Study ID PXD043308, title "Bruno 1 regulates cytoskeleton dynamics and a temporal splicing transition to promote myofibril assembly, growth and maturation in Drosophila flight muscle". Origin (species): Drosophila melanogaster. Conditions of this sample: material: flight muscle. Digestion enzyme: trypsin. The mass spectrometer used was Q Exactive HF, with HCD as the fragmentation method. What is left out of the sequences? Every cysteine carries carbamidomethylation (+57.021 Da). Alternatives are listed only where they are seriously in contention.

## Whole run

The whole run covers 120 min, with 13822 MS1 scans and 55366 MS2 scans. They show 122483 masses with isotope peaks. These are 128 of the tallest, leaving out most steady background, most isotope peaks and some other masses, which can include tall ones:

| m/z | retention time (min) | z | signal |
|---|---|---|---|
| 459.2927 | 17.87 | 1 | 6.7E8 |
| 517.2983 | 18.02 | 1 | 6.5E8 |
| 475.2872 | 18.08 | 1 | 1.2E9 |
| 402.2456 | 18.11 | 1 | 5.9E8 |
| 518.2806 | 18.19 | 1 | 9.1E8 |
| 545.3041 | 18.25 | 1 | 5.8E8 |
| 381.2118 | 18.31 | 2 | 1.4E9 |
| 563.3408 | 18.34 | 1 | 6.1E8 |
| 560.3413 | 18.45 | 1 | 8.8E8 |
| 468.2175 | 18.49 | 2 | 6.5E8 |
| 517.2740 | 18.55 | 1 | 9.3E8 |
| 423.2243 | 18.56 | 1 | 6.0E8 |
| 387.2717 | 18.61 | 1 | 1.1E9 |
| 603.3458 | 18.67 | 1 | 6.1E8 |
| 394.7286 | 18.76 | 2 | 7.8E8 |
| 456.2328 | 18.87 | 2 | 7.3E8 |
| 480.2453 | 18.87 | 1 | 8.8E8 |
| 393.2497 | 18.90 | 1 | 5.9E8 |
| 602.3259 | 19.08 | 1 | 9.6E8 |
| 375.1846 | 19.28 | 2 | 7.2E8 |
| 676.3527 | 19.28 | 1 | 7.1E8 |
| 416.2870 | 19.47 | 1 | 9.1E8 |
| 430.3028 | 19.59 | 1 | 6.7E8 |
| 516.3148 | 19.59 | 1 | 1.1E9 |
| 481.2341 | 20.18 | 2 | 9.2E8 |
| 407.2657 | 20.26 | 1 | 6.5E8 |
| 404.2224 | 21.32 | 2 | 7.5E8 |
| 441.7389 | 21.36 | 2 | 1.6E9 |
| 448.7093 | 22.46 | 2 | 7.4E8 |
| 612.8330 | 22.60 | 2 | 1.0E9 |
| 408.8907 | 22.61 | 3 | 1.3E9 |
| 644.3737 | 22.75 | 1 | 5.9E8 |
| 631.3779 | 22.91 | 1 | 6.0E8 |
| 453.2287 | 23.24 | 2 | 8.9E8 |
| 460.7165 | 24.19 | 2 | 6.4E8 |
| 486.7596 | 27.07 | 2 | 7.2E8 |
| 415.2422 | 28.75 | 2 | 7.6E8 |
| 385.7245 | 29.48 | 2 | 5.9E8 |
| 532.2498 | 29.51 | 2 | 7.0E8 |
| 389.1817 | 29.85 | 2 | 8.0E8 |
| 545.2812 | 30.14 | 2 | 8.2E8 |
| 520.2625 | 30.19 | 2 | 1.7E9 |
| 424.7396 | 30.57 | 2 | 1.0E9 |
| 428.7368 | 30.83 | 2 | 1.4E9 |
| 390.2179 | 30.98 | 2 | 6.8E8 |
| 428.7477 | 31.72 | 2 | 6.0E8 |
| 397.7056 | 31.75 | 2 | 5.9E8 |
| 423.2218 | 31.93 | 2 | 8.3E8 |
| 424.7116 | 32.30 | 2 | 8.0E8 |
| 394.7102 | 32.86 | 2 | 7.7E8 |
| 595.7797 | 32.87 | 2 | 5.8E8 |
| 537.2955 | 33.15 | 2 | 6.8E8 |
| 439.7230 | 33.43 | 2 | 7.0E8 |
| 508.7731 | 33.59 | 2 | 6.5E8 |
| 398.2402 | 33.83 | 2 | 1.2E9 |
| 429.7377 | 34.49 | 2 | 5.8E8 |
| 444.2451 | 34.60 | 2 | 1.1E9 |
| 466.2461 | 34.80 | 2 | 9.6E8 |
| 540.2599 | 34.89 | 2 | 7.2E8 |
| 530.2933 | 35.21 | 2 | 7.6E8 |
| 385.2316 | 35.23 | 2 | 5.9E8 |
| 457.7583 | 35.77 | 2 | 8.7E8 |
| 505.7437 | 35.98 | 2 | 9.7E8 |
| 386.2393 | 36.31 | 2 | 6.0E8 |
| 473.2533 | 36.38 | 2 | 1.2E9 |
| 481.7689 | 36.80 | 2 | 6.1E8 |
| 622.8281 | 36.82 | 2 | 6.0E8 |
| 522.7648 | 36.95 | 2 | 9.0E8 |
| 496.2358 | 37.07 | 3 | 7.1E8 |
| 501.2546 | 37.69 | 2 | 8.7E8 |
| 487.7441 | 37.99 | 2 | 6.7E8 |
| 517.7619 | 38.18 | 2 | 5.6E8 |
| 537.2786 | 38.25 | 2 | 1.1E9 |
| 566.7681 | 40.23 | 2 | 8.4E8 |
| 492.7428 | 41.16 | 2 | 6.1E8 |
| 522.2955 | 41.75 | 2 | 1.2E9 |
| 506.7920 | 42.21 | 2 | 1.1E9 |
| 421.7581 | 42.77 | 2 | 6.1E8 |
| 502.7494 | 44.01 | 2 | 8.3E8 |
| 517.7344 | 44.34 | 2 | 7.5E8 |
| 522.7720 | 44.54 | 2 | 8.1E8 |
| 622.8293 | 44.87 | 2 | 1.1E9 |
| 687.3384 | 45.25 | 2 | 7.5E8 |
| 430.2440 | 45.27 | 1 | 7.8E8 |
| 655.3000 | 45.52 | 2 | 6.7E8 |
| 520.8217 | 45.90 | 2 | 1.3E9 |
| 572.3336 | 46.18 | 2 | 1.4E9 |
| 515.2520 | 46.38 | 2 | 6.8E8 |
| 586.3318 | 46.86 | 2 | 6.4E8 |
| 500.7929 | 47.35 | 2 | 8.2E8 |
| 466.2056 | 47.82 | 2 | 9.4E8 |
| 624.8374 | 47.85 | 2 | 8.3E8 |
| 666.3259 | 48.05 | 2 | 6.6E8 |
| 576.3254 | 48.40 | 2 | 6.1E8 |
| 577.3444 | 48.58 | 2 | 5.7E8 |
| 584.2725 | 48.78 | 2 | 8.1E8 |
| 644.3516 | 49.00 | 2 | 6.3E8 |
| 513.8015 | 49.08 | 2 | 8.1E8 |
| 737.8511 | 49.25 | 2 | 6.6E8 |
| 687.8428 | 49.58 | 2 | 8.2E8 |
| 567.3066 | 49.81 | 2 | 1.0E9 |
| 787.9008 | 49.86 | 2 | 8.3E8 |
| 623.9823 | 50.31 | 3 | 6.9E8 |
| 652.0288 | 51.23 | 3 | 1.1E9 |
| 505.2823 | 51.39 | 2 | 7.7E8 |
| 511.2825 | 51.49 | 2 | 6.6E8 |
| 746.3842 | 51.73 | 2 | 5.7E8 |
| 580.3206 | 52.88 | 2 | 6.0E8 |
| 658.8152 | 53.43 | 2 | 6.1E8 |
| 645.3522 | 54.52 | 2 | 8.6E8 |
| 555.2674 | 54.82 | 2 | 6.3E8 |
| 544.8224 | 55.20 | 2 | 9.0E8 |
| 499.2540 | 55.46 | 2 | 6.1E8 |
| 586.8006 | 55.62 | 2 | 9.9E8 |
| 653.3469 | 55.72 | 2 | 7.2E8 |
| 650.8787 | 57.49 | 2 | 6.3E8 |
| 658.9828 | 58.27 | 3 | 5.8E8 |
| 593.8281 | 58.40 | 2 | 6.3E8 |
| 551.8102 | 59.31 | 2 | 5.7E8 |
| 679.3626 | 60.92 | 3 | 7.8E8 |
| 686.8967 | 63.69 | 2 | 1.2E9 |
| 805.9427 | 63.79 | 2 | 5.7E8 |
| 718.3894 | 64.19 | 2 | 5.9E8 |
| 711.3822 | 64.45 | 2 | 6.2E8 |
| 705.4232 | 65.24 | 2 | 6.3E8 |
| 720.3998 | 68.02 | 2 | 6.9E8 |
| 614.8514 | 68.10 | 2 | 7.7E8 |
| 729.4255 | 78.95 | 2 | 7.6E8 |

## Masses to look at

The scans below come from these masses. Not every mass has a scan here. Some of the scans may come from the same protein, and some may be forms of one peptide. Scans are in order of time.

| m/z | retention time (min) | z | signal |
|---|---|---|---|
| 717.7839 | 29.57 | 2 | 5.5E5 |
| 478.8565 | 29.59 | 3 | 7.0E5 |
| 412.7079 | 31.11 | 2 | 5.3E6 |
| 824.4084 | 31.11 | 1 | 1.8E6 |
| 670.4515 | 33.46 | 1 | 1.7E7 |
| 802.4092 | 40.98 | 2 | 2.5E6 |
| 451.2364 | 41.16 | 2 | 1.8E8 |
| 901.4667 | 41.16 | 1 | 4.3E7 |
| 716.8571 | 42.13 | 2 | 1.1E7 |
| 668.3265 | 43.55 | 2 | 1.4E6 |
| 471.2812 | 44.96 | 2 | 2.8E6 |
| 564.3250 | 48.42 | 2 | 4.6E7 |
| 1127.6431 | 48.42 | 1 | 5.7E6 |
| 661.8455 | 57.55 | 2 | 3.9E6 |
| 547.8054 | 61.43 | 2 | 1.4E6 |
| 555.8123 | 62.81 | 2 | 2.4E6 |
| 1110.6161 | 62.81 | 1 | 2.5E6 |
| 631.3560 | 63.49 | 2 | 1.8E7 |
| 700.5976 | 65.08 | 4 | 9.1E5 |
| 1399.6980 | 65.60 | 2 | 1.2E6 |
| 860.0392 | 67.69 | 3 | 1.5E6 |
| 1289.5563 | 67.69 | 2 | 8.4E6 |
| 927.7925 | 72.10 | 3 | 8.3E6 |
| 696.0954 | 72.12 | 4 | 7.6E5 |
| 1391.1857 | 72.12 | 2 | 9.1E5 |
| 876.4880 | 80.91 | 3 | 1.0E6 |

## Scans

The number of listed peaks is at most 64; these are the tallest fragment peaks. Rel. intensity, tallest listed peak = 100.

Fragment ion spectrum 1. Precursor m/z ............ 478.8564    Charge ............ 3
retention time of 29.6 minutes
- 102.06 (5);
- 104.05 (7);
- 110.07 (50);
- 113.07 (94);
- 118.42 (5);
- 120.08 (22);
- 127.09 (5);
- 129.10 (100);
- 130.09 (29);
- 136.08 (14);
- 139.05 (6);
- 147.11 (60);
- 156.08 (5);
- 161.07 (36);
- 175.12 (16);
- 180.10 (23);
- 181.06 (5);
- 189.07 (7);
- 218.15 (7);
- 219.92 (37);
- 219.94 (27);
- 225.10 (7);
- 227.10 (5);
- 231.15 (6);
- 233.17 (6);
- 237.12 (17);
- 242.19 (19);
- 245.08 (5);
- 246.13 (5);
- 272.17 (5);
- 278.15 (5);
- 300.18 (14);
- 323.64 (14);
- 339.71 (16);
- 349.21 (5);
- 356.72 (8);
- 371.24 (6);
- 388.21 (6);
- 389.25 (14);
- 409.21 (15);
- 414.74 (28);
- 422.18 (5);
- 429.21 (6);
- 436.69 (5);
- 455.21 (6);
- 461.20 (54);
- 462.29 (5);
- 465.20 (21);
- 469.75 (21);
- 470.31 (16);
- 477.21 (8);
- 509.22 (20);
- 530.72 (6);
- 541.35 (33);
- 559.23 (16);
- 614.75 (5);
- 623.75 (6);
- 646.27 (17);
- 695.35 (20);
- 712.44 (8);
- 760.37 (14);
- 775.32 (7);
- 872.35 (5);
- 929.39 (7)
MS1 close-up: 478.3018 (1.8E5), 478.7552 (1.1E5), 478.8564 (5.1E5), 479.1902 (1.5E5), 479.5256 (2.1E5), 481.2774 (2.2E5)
First choice: GMEGMGPEHSSCR
Probability correct: 0.99
Assigned peaks: 102.06 -> imm E, 104.05 -> imm M, 110.07 -> imm H, 161.07 -> a2, 175.12 -> y1, 189.07 -> b2, 323.64 -> y5++, 422.18 -> y3, 436.69 -> y7++, 465.20 -> y8++, 509.22 -> y4, 530.72 -> y9++, 559.23 -> y10++, 614.75 -> y11-H2O++, 623.75 -> y11++, 646.27 -> y5, 775.32 -> y6, 872.35 -> y7, 929.39 -> y8

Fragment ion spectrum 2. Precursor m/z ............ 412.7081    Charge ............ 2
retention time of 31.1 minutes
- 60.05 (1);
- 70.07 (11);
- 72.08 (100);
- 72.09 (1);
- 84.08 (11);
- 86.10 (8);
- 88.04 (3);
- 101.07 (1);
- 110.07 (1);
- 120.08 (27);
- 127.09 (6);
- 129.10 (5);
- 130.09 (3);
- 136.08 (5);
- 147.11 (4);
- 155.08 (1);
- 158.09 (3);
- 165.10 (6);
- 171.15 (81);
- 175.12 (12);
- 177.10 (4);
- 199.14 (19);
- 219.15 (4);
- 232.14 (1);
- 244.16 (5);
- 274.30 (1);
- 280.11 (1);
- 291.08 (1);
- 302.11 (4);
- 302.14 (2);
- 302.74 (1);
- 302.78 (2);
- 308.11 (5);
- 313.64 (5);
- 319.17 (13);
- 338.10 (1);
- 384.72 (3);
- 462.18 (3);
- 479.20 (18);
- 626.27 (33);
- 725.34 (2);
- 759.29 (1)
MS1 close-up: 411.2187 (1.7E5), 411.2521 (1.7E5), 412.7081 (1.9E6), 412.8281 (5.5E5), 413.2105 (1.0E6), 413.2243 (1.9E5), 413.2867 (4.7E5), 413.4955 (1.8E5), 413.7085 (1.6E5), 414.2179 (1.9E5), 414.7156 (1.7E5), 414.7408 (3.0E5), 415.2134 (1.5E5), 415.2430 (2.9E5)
First choice: VVFCSGR
Probability correct: 0.99
Assigned peaks: 60.05 -> imm S, 72.08 -> imm V, 120.08 -> imm F, 158.09 -> y1-NH3, 171.15 -> a2, 175.12 -> y1, 199.14 -> b2, 232.14 -> y2, 280.11 -> int(FC-CO), 302.14 -> y3-NH3, 308.11 -> int(FC), 313.64 -> y5++, 319.17 -> y3, 462.18 -> y4-NH3, 479.20 -> y4, 626.27 -> y5, 725.34 -> y6

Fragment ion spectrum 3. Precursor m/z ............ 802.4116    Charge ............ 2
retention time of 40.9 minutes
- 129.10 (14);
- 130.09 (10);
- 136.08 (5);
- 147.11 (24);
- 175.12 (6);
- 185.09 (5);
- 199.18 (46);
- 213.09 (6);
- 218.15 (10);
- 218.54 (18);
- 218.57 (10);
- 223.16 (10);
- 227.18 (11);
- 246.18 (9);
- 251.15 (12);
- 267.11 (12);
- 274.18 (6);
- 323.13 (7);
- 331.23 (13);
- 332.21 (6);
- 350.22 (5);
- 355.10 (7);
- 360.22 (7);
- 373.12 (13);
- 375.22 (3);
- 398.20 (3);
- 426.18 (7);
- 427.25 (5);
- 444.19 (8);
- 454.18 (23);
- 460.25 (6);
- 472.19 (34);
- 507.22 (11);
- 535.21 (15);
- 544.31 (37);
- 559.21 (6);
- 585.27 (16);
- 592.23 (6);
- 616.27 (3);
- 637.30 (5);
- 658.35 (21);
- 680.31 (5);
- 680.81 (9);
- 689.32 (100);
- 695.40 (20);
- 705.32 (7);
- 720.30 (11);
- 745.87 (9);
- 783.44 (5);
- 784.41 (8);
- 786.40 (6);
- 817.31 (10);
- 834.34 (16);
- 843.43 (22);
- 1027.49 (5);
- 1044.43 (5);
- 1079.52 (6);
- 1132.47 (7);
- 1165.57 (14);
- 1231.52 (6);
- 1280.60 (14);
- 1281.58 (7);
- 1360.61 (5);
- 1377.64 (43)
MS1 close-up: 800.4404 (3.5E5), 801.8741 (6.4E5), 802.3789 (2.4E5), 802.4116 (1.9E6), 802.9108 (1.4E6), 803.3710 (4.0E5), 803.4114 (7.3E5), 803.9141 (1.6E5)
First choice: IIPDN[Ammonia-loss]GPAGQNPSNVK
Probability correct: 0.70
Assigned peaks: 129.10 -> y1-H2O, 130.09 -> y1-NH3, 147.11 -> y1, 185.09 -> int(PS), 199.18 -> a2, 213.09 -> int(PD), 227.18 -> b2, 246.18 -> y2, 323.13 -> int(N[Ammonia-loss]GPA), 360.22 -> y3, 398.20 -> int(PSNV), 535.21 -> int(PDN[Ammonia-loss]GPA), 544.31 -> y5, 658.35 -> y6, 680.31 -> y14-H2O++, 680.81 -> y14-NH3++, 689.32 -> y14++, 745.87 -> y15++, 843.43 -> y8, 1165.57 -> y12, 1280.60 -> y13, 1360.61 -> y14-NH3, 1377.64 -> y14

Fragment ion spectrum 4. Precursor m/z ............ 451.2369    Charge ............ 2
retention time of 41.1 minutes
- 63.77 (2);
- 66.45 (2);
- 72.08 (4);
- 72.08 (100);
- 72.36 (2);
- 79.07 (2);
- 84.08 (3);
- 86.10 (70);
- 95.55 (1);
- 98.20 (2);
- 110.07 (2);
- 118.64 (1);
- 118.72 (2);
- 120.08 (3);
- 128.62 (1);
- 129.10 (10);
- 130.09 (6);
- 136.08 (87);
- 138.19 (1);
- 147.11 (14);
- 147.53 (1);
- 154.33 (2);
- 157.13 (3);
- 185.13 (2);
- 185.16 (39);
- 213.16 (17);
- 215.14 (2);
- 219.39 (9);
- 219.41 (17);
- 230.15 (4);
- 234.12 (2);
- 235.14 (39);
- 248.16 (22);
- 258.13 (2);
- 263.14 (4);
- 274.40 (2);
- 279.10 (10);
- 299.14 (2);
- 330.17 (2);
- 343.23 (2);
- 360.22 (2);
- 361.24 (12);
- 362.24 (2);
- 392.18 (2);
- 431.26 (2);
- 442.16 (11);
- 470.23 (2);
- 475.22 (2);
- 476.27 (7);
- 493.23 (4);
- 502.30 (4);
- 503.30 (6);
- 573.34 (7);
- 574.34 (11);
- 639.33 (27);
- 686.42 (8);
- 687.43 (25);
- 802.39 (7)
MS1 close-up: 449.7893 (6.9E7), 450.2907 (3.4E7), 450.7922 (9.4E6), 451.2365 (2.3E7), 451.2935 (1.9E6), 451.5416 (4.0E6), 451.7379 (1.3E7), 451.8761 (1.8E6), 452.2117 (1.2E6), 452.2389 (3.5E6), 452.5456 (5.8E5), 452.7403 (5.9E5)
First choice: VYYDLTK
Probability correct: 0.99
Assigned peaks: 72.08 -> imm V, 84.08 -> imm K-NH3, 86.10 -> imm L/I, 129.10 -> y1-H2O, 130.09 -> y1-NH3, 136.08 -> imm Y, 147.11 -> y1, 215.14 -> int(LT), 230.15 -> y2-H2O, 235.14 -> a2, 248.16 -> y2, 263.14 -> b2, 279.10 -> int(YD), 330.17 -> int(DLT), 343.23 -> y3-H2O, 361.24 -> y3, 392.18 -> int(YDL), 442.16 -> int(YYD), 476.27 -> y4, 493.23 -> int(YDLT), 639.33 -> y5, 802.39 -> y6
Probably co-isolated: IVLAAAGGVK, charge 2, m/z 449.79; its peaks: 213.16 -> b2, 360.22 -> y4, 431.26 -> y5, 502.30 -> y6, 573.34 -> y7, 686.42 -> y8

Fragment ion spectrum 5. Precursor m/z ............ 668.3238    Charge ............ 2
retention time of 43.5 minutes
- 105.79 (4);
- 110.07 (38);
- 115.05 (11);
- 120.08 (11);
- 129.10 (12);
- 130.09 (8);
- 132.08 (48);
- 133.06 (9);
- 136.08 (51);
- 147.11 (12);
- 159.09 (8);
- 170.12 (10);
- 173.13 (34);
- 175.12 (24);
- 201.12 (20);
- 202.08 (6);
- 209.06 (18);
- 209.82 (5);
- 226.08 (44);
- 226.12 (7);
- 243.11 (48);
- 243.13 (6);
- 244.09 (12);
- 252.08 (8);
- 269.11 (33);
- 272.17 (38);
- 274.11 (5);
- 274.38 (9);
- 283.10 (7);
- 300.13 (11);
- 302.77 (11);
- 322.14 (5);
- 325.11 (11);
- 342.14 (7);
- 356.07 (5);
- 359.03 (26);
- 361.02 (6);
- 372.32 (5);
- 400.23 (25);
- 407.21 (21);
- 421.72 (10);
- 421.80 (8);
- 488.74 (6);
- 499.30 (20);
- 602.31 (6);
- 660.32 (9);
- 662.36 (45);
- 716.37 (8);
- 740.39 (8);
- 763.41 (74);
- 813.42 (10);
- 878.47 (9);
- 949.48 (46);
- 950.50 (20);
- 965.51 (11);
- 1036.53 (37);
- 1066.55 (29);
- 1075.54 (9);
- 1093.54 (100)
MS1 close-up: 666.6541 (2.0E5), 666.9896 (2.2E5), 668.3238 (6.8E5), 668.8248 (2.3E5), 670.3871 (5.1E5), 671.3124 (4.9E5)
First choice: NQGSWTYVQPR
Probability correct: 0.99
Assigned peaks: 136.08 -> imm Y, 159.09 -> imm W, 175.12 -> y1, 226.08 -> b2-NH3, 226.12 -> int(QP), 243.11 -> b2, 272.17 -> y2, 283.10 -> b3-NH3, 300.13 -> b3, 400.23 -> y3, 499.30 -> y4, 662.36 -> y5, 763.41 -> y6, 949.48 -> y7, 1036.53 -> y8, 1075.54 -> y9-H2O, 1093.54 -> y9

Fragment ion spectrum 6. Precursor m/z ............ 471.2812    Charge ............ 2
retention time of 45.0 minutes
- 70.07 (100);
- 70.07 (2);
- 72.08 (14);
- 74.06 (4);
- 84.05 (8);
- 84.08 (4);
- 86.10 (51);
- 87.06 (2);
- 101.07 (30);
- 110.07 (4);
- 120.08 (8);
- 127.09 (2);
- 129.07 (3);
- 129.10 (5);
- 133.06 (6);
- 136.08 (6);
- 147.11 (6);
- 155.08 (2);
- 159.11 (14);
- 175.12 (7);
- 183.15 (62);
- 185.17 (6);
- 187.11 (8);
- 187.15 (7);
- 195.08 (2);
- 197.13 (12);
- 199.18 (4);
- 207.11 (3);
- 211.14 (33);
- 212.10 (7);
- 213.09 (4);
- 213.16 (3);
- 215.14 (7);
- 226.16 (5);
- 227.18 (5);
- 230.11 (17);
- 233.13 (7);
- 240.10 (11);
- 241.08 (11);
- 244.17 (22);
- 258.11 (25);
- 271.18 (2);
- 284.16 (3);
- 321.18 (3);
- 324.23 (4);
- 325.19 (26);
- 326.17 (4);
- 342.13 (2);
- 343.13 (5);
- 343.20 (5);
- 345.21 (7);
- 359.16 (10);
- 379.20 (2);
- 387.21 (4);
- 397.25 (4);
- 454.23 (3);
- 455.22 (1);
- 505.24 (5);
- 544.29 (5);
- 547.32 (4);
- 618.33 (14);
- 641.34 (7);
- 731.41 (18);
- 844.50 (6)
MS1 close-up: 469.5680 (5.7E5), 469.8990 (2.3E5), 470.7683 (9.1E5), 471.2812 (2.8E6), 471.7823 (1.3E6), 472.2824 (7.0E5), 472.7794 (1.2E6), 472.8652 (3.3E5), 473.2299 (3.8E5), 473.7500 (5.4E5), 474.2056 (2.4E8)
First choice: PLILCTPK
Probability correct: 0.99
Assigned peaks: 70.07 -> imm P, 74.06 -> imm T, 84.08 -> imm K-NH3, 86.10 -> imm L/I, 129.10 -> y1-H2O, 147.11 -> y1, 183.15 -> a2, 199.18 -> int(LI-CO), 211.14 -> b2, 226.16 -> y2-H2O, 227.18 -> int(LI), 244.17 -> y2, 324.23 -> b3, 345.21 -> y3, 387.21 -> int(ILC), 505.24 -> y4, 618.33 -> y5, 731.41 -> y6, 844.50 -> y7

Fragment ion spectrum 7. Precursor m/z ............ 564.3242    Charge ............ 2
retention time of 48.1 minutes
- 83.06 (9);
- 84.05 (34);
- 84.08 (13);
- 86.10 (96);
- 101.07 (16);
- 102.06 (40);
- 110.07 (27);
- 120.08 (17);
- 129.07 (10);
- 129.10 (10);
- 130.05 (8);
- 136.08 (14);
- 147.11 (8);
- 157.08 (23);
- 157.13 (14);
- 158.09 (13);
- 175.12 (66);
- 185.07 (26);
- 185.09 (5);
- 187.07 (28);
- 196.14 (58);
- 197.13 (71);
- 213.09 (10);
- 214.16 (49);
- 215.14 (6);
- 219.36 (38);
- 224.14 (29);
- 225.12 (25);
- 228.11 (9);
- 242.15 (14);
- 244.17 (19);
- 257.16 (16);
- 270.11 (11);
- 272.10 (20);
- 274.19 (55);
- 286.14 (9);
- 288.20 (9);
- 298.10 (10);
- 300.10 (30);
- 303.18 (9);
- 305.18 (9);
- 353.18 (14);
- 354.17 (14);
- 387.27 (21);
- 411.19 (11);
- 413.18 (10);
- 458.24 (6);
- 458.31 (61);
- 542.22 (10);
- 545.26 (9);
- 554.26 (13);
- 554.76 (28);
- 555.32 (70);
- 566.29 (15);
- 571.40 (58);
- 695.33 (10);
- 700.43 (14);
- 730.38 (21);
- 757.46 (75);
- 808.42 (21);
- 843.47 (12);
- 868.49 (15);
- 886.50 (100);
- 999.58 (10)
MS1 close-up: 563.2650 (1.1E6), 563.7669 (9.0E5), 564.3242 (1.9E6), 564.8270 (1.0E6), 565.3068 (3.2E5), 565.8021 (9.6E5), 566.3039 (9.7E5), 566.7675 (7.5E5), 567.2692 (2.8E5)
First choice: QLEGEIAIVR
Probability correct: 0.99
Assigned peaks: 84.05 -> imm E-H2O, 86.10 -> imm L/I, 101.07 -> a1, 102.06 -> imm E, 158.09 -> y1-NH3, 175.12 -> y1, 187.07 -> int(EG), 214.16 -> a2, 224.14 -> b2-H2O, 225.12 -> b2-NH3, 242.15 -> b2, 257.16 -> y2-NH3, 274.19 -> y2, 353.18 -> b3-H2O, 354.17 -> b3-NH3, 387.27 -> y3, 411.19 -> b4-NH3, 458.31 -> y4, 555.32 -> prec-H2O++, 571.40 -> y5, 700.43 -> y6, 757.46 -> y7, 868.49 -> y8-H2O, 886.50 -> y8, 999.58 -> y9

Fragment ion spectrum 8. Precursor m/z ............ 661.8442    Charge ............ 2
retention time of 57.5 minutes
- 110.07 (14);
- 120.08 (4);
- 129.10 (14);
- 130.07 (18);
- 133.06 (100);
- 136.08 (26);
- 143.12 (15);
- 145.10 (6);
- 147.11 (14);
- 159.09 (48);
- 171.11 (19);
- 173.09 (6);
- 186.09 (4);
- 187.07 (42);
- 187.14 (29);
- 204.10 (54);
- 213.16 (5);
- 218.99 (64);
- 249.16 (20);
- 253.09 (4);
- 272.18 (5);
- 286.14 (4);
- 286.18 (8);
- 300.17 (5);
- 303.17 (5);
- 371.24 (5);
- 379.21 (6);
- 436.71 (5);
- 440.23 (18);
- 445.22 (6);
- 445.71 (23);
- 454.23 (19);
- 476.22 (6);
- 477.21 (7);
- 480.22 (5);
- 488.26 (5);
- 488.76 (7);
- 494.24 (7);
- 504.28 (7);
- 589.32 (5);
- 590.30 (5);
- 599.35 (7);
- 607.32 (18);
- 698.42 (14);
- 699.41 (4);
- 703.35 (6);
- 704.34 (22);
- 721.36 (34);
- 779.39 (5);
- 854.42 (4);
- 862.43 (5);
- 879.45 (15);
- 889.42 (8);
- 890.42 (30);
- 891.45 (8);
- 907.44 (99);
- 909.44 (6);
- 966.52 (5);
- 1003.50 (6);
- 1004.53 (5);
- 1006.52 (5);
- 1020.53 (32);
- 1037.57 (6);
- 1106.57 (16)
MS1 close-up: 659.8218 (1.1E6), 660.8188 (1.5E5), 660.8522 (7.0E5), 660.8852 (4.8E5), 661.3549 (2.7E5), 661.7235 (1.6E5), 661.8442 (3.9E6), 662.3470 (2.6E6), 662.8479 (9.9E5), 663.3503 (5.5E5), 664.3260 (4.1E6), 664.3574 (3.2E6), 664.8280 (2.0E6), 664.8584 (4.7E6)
First choice: QLHDINWIVAN
Probability correct: 0.99
Assigned peaks: 110.07 -> imm H, 133.06 -> y1, 143.12 -> int(VA-CO), 159.09 -> imm W, 171.11 -> int(VA), 186.09 -> y2-H2O, 187.07 -> y2-NH3, 204.10 -> y2, 213.16 -> int(IV), 253.09 -> int(HD), 286.14 -> y3-NH3, 303.17 -> y3, 379.21 -> b3, 445.22 -> b7-H2O++, 445.71 -> b7-NH3++, 454.23 -> b7++, 476.22 -> b4-H2O, 477.21 -> b4-NH3, 480.22 -> int(HDIN), 494.24 -> b4, 590.30 -> b5-NH3, 607.32 -> b5, 703.35 -> b6-H2O, 704.34 -> b6-NH3, 721.36 -> b6, 879.45 -> a7, 890.42 -> b7-NH3, 907.44 -> b7, 1003.50 -> b8-NH3, 1020.53 -> b8

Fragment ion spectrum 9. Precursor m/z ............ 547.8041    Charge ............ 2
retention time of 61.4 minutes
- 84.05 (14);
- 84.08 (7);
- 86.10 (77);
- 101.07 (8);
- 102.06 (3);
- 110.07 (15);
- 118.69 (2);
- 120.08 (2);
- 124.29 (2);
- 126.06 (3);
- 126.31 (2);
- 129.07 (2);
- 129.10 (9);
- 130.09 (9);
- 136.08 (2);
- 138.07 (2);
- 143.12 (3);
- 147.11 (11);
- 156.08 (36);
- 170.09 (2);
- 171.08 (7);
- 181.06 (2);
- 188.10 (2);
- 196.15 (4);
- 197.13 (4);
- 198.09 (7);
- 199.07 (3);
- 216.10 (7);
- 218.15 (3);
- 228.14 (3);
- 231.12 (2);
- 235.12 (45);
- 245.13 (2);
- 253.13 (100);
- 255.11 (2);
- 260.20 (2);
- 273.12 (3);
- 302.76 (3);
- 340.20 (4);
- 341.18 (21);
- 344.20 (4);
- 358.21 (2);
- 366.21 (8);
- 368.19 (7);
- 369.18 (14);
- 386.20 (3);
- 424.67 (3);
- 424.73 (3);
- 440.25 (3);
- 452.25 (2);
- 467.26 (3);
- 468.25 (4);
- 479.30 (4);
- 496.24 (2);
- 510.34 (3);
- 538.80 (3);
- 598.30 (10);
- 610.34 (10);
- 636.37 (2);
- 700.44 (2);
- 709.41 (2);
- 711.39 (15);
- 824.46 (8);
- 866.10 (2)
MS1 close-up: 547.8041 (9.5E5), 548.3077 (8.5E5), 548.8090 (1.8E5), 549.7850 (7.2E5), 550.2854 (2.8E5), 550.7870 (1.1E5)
First choice: QSGLVMLLPH
Probability correct: 0.99
Assigned peaks: 84.05 -> imm Q-NH3, 86.10 -> imm L/I, 101.07 -> a1, 110.07 -> imm H, 138.07 -> y1-H2O, 156.08 -> y1, 188.10 -> a2, 198.09 -> b2-H2O, 199.07 -> b2-NH3, 216.10 -> b2, 231.12 -> int(VM), 235.12 -> y2-H2O, 245.13 -> int(ML), 253.13 -> y2, 255.11 -> b3-H2O, 273.12 -> b3, 344.20 -> int(LVM), 358.21 -> int(MLL), 366.21 -> y3, 368.19 -> b4-H2O, 369.18 -> b4-NH3, 386.20 -> b4, 440.25 -> y8++, 467.26 -> b5-H2O, 468.25 -> b5-NH3, 479.30 -> y4, 538.80 -> prec-H2O++, 598.30 -> b6-H2O, 610.34 -> y5, 709.41 -> y6, 711.39 -> b7-H2O, 824.46 -> b8-H2O

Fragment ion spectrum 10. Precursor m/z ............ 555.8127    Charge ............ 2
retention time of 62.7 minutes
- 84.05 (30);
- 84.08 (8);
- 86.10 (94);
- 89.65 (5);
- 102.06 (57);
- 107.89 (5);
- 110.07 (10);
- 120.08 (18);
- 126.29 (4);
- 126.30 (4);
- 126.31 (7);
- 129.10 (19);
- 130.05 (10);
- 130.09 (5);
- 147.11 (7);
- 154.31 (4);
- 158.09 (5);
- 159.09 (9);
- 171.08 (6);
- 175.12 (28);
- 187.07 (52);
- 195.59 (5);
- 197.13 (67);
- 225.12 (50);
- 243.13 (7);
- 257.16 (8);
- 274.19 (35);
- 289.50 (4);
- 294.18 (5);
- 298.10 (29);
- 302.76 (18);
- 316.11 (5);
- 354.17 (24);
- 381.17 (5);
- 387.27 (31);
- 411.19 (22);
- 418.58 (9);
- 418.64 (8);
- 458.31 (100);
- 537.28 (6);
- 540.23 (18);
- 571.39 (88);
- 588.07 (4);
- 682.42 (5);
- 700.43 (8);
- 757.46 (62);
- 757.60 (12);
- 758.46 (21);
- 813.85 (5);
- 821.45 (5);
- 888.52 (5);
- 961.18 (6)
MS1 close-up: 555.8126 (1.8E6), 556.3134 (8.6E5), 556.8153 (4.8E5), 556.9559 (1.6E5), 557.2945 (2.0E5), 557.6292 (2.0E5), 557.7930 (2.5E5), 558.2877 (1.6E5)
Relative to scan 7, this peptide measures about 17.02 Da lighter. The peaks in common include scan 7's y1, y2, y3, y4, y5, y6 and y7. Moved by the same mass: scan 7's b2 to 225.12.
First choice: [Gln->pyro-Glu]-QLEGEIAIVR
Probability correct: 0.99
Assigned peaks: 84.05 -> a1, 86.10 -> imm L/I, 102.06 -> imm E, 158.09 -> y1-NH3, 175.12 -> y1, 187.07 -> int(EG), 197.13 -> a2, 225.12 -> b2, 243.13 -> int(LE), 257.16 -> y2-NH3, 274.19 -> y2, 298.10 -> int(EGE-H2O), 316.11 -> int(EGE), 354.17 -> b3, 387.27 -> y3, 411.19 -> b4, 458.31 -> y4, 540.23 -> b5, 571.39 -> y5, 682.42 -> y6-H2O, 700.43 -> y6, 757.46 -> y7

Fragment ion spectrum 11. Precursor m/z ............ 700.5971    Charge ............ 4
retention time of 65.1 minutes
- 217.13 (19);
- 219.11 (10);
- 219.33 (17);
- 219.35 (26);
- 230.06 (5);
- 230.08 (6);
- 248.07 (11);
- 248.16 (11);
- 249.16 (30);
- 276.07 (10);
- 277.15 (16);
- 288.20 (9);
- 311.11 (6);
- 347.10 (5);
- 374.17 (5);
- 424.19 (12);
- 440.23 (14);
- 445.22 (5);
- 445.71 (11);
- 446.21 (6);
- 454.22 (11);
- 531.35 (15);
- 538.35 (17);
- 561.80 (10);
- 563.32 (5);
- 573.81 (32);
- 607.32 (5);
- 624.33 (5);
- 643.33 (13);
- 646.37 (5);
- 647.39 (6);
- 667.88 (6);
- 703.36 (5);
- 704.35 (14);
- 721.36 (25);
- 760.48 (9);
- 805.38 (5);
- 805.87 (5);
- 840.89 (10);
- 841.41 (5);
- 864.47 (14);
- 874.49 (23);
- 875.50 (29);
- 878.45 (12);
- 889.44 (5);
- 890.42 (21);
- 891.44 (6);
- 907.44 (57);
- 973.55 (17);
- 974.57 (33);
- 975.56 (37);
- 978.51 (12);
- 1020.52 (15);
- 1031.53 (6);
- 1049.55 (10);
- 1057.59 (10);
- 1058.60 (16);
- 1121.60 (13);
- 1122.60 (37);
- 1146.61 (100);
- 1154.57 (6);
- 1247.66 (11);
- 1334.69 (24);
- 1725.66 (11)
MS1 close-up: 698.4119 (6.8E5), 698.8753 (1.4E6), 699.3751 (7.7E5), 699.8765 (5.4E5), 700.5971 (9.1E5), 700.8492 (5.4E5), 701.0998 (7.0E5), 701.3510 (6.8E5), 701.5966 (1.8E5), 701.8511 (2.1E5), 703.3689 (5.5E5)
Compared with scan 8, this peptide measures about 1476.69 Da heavier. Recurring here: that scan's b5, b6, b7, b7++ and b8.
First choice: QLHDINWIVAN[Deamidated]CSTPANYYHILR
Probability correct: 0.98
Assigned peaks: 230.06 -> int(CS-H2O), 248.07 -> int(CS), 276.07 -> int(N[Deamidated]C), 288.20 -> y2, 347.10 -> int(AN[Deamidated]C), 445.22 -> b7-H2O++, 445.71 -> b7-NH3++, 454.22 -> b7++, 538.35 -> y4, 573.81 -> y9++, 607.32 -> b5, 624.33 -> y10++, 703.36 -> b6-H2O, 704.35 -> b6-NH3, 721.36 -> b6, 805.38 -> y13++, 840.89 -> y14++, 864.47 -> y6, 889.44 -> b7-H2O, 890.42 -> y15++, 907.44 -> b7, 978.51 -> y7, 1020.52 -> b8, 1049.55 -> y8, 1146.61 -> y9, 1247.66 -> y10, 1334.69 -> y11

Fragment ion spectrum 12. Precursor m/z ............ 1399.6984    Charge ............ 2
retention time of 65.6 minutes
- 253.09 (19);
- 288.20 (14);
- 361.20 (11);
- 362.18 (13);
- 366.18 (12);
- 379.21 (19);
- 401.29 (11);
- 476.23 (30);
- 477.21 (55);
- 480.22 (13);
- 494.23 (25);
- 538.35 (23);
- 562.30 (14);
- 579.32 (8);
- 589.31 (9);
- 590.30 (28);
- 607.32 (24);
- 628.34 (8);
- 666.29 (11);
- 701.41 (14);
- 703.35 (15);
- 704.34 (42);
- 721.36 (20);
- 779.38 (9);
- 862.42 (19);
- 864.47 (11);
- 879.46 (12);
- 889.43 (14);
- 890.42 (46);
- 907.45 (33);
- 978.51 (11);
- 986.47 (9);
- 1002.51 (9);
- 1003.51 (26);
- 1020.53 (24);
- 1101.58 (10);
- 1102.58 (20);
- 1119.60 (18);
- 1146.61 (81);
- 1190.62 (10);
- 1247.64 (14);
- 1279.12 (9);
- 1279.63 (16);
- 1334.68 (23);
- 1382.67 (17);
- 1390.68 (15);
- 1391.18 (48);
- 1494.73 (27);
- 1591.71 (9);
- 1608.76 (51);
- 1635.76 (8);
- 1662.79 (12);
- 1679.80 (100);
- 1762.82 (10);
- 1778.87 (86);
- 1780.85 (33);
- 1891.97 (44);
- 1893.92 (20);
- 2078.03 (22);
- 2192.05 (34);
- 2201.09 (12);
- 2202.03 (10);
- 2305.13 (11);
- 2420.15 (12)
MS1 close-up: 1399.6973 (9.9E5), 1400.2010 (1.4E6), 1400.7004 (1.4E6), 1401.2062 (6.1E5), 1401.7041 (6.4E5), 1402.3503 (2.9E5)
Against scan 11, this peptide measures about 0.98 Da lighter. The peaks in common include scan 11's b8, y2, y4, y6, y7, y9, y10 and y11.
First choice: QLHDINWIVANCSTPANYYHILR
Probability correct: 0.99
Assigned peaks: 253.09 -> int(HD), 288.20 -> y2, 361.20 -> b3-H2O, 362.18 -> b3-NH3, 366.18 -> int(LHD), 379.21 -> b3, 401.29 -> y3, 476.23 -> b4-H2O, 477.21 -> b4-NH3, 480.22 -> int(HDIN), 494.23 -> b4, 538.35 -> y4, 579.32 -> a5, 589.31 -> b5-H2O, 590.30 -> b5-NH3, 607.32 -> b5, 701.41 -> y5, 703.35 -> b6-H2O, 704.34 -> b6-NH3, 721.36 -> b6, 864.47 -> y6, 889.43 -> b7-H2O, 890.42 -> b7-NH3, 907.45 -> b7, 978.51 -> y7, 1002.51 -> b8-H2O, 1003.51 -> b8-NH3, 1020.53 -> b8, 1101.58 -> b9-H2O, 1102.58 -> b9-NH3, 1119.60 -> b9, 1146.61 -> y9, 1190.62 -> b10, 1247.64 -> y10, 1279.12 -> y21++, 1279.63 -> y21++ iso1, 1334.68 -> y11, 1390.68 -> prec-H2O++, 1391.18 -> prec-NH3++, 1494.73 -> y12, 1591.71 -> y13-NH3, 1608.76 -> y13, 1635.76 -> b14-NH3, 1662.79 -> y14-NH3, 1679.80 -> y14, 1778.87 -> y15, 1891.97 -> y16, 2078.03 -> y17, 2192.05 -> y18, 2305.13 -> y19, 2420.15 -> y20

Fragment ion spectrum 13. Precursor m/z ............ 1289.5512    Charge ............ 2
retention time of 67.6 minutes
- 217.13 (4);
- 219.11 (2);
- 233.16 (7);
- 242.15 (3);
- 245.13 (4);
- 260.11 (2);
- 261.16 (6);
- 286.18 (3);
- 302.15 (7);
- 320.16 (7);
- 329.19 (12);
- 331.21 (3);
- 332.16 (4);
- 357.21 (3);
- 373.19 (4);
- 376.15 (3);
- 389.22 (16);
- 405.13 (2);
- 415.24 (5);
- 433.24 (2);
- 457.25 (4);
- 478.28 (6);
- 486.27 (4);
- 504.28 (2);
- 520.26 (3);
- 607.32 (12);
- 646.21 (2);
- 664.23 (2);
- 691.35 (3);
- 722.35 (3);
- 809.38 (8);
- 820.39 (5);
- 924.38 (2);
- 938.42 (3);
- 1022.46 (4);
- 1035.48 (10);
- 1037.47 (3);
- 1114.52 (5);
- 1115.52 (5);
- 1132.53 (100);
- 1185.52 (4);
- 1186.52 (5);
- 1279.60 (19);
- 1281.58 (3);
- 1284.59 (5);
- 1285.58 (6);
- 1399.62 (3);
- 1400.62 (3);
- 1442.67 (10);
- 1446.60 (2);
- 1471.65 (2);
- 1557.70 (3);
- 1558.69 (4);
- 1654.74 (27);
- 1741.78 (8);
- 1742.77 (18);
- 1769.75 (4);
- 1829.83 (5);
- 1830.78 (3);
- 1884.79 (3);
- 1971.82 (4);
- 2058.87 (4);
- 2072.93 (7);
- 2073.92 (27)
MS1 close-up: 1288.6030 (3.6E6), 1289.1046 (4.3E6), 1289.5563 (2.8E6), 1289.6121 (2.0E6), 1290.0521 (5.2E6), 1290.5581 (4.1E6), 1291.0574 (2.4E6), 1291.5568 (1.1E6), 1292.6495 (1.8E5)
First choice: FLQMSSDDPDYFPPESDEFGVR
Probability correct: 0.90
Assigned peaks: 217.13 -> int(FP-CO), 233.16 -> a2, 242.15 -> int(LQ), 245.13 -> int(FP), 260.11 -> int(QM), 261.16 -> b2, 331.21 -> y3, 373.19 -> int(LQM), 376.15 -> int(PDY), 389.22 -> b3, 405.13 -> int(SSDD), 478.28 -> y4, 520.26 -> b4, 607.32 -> y5, 722.35 -> y6, 809.38 -> y7, 924.38 -> b8, 938.42 -> y8, 1035.48 -> y9, 1114.52 -> y10-H2O, 1115.52 -> y10-H2O iso1, 1132.53 -> y10, 1279.60 -> y11, 1442.67 -> y12, 1446.60 -> b12, 1557.70 -> y13, 1654.74 -> y14, 1769.75 -> b15, 1884.79 -> y16, 1971.82 -> b17, 2058.87 -> y18

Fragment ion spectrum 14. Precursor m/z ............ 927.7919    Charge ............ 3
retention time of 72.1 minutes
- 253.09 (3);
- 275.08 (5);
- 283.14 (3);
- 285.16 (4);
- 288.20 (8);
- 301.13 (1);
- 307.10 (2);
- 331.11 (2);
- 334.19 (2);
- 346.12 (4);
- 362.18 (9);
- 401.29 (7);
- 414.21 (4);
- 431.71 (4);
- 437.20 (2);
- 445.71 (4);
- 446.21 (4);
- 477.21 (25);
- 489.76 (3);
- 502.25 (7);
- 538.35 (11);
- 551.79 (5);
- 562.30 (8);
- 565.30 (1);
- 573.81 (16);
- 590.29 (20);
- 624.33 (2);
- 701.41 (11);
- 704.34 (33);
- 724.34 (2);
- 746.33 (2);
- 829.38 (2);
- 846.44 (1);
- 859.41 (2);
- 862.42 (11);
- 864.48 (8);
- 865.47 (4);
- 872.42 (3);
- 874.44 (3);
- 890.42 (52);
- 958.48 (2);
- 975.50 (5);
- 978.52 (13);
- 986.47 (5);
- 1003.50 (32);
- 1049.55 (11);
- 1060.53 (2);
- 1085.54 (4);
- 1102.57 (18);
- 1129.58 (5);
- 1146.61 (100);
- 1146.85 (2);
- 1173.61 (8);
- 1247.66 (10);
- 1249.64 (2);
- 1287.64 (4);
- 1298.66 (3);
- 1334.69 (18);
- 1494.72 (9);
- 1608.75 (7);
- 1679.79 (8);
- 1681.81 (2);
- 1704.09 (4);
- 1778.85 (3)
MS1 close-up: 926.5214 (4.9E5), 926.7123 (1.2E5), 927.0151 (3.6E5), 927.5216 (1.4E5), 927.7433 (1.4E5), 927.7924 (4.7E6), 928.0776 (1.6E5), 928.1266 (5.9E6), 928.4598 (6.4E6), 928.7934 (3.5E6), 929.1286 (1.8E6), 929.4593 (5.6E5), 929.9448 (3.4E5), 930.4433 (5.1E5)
Relative to scan 12, the neutral mass is about 17.03 Da lighter. Recurring here: scan 12's y7, y9, y10, y11, y12, y13, y14 and y15. Moved by the same mass: scan 12's b3 to 362.18, b4 to 477.21, b5 to 590.29, b6 to 704.34, b7 to 890.42.
First choice: [Gln->pyro-Glu]-QLHDINWIVANCSTPANYYHILR
Probability correct: 0.99
Assigned peaks: 253.09 -> int(HD), 275.08 -> int(NC), 283.14 -> int(PAN), 285.16 -> int(VAN), 288.20 -> y2, 301.13 -> int(NW), 334.19 -> a3, 346.12 -> int(ANC), 362.18 -> b3, 401.29 -> y3, 414.21 -> int(INW), 437.20 -> b7-NH3++, 445.71 -> b7++, 446.21 -> int(PANY), 477.21 -> b4, 489.76 -> y7++, 502.25 -> b8++, 538.35 -> y4, 551.79 -> b9++, 562.30 -> a5, 565.30 -> y9-NH3++, 573.81 -> y9++, 590.29 -> b5, 624.33 -> y10++, 701.41 -> y5, 704.34 -> b6, 724.34 -> b12++, 746.33 -> int(PANYYH), 862.42 -> a7, 864.48 -> y6, 872.42 -> b7-H2O, 890.42 -> b7, 975.50 -> a8, 978.52 -> y7, 986.47 -> b8-NH3, 1003.50 -> b8, 1049.55 -> y8, 1085.54 -> b9-NH3, 1102.57 -> b9, 1129.58 -> y9-NH3, 1146.61 -> y9, 1173.61 -> b10, 1247.66 -> y10, 1287.64 -> b11, 1334.69 -> y11, 1494.72 -> y12, 1608.75 -> y13, 1679.79 -> y14, 1778.85 -> y15

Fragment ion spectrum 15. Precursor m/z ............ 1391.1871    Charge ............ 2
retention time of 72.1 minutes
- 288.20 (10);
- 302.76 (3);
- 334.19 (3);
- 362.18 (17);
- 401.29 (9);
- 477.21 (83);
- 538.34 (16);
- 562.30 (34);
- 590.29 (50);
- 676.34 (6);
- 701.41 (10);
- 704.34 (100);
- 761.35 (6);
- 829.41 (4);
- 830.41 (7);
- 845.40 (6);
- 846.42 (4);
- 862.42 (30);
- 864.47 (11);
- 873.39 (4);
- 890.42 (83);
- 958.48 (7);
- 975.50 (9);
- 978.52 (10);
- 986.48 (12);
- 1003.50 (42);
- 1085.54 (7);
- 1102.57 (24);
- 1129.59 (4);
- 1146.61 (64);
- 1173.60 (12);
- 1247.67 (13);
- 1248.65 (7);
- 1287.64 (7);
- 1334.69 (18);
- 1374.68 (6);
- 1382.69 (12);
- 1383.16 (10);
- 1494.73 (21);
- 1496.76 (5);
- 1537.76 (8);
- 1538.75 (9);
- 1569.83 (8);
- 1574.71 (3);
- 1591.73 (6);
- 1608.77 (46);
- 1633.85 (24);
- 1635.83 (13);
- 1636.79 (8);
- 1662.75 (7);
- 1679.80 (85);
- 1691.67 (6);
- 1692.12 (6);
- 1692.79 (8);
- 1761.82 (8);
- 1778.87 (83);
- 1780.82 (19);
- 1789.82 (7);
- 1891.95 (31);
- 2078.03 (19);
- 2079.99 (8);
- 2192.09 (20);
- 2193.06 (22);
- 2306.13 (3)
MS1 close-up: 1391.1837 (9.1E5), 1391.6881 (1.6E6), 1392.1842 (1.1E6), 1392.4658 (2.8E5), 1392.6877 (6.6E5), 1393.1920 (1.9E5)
Same neutral mass as scan 14, in a different charge state and at about the same time. Shared peaks include scan 14's y6, y7, y9, y11, y12, y13, y14 and y15.
First choice: [Gln->pyro-Glu]-QLHDINWIVANCSTPANYYHILR
Probability correct: 0.99
Assigned peaks: 288.20 -> y2, 334.19 -> a3, 362.18 -> b3, 401.29 -> y3, 477.21 -> b4, 538.34 -> y4, 562.30 -> a5, 590.29 -> b5, 676.34 -> a6, 701.41 -> y5, 704.34 -> b6, 862.42 -> a7, 864.47 -> y6, 873.39 -> b7-NH3, 890.42 -> b7, 975.50 -> a8, 978.52 -> y7, 986.48 -> b8-NH3, 1003.50 -> b8, 1085.54 -> b9-NH3, 1102.57 -> b9, 1129.59 -> y9-NH3, 1146.61 -> y9, 1173.60 -> b10, 1287.64 -> b11, 1334.69 -> y11, 1494.73 -> y12, 1591.73 -> y13-NH3, 1608.77 -> y13, 1662.75 -> y14-NH3, 1679.80 -> y14, 1761.82 -> y15-NH3, 1778.87 -> y15, 1891.95 -> y16, 2078.03 -> y17, 2192.09 -> y18

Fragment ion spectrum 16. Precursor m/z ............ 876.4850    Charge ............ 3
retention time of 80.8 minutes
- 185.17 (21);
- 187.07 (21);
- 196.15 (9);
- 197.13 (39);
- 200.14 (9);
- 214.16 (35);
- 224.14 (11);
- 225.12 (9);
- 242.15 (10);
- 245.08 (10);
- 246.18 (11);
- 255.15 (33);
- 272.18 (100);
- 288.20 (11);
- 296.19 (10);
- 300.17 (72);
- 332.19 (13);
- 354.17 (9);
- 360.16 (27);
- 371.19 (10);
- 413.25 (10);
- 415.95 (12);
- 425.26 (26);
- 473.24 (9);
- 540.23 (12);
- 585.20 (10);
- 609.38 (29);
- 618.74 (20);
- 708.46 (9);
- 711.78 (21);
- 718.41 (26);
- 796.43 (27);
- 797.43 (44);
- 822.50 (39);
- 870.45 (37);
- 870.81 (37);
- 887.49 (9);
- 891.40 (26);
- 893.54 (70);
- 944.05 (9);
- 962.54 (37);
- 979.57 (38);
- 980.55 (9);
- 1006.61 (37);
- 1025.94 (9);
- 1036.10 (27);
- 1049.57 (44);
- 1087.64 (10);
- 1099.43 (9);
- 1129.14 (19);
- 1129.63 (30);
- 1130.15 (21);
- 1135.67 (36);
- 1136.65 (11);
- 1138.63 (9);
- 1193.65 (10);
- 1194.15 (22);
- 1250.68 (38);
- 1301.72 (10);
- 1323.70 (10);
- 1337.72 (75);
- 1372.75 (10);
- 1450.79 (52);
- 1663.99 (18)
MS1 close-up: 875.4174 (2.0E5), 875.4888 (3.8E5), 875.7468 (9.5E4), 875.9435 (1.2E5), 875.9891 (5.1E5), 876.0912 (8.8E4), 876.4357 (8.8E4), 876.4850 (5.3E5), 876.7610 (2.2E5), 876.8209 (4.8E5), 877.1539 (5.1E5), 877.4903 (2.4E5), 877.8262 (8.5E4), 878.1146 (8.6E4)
First choice: QLEGEIAIVRVEQISPFPFDLVK
Probability correct: 0.99
Assigned peaks: 214.16 -> a2, 224.14 -> b2-H2O, 225.12 -> b2-NH3, 242.15 -> b2, 246.18 -> y2, 354.17 -> b3-NH3, 360.16 -> int(PFD), 371.19 -> b3, 473.24 -> int(PFDL), 540.23 -> b5-NH3, 718.41 -> y6, 870.81 -> prec-NH3+++, 887.49 -> y15++, 944.05 -> y16++, 962.54 -> y8, 979.57 -> y17++, 1036.10 -> y18++, 1049.57 -> y9, 1129.14 -> y20++, 1193.65 -> y21++, 1194.15 -> y21++ iso1, 1337.72 -> b12

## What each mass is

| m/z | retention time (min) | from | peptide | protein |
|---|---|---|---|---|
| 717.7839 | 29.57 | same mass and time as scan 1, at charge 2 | GMEGMGPEHSSCR | Ogdh1 |
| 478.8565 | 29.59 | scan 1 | GMEGMGPEHSSCR | Ogdh1 |
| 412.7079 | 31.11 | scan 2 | VVFCSGR | Ogdh1 |
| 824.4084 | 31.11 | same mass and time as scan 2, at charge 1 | VVFCSGR | Ogdh1 |
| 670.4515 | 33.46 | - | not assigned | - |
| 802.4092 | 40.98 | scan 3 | IIPDN[Ammonia-loss]GPAGQNPSNVK (uncertain) | Ogdh1, if the peptide is right |
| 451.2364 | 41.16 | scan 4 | VYYDLTK | Ogdh1 |
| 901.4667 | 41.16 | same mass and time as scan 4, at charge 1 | VYYDLTK | Ogdh1 |
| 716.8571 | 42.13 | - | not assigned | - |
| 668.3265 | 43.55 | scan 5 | NQGSWTYVQPR | Ogdh1 |
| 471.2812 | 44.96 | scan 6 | PLILCTPK | Ogdh1 |
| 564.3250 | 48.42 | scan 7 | QLEGEIAIVR | Ogdh1 |
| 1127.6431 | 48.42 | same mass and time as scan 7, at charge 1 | QLEGEIAIVR | Ogdh1 |
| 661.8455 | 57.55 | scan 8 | QLHDINWIVAN | Ogdh1 |
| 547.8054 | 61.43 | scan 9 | QSGLVMLLPH | Ogdh1 |
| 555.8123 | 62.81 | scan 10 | [Gln->pyro-Glu]-QLEGEIAIVR | Ogdh1 |
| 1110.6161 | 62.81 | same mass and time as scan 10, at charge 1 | [Gln->pyro-Glu]-QLEGEIAIVR | Ogdh1 |
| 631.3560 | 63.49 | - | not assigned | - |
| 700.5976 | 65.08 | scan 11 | QLHDINWIVAN[Deamidated]CSTPANYYHILR | Ogdh1 |
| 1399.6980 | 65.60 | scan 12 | QLHDINWIVANCSTPANYYHILR | Ogdh1 |
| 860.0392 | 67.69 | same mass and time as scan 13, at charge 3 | FLQMSSDDPDYFPPESDEFGVR | Ogdh1 |
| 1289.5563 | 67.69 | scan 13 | FLQMSSDDPDYFPPESDEFGVR | Ogdh1 |
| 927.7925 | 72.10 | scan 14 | [Gln->pyro-Glu]-QLHDINWIVANCSTPANYYHILR | Ogdh1 |
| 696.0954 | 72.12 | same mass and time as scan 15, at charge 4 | [Gln->pyro-Glu]-QLHDINWIVANCSTPANYYHILR | Ogdh1 |
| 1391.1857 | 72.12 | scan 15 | [Gln->pyro-Glu]-QLHDINWIVANCSTPANYYHILR | Ogdh1 |
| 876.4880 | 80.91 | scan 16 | QLEGEIAIVRVEQISPFPFDLVK | Ogdh1 |

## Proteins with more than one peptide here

- Scans 1, 2, 4, 5, 6, 7, 8, 9, 10, 11, 12, 13, 14, 15 and 16: 11 peptides of 2-oxoglutarate dehydrogenase, mitochondrial (Ogdh1, A8JNU6). These scans cover residues 765-787, 791-835, 845-852, 893-906, 912-934 and 954-964 of its 1105 residues. Scan 3 may belong here too.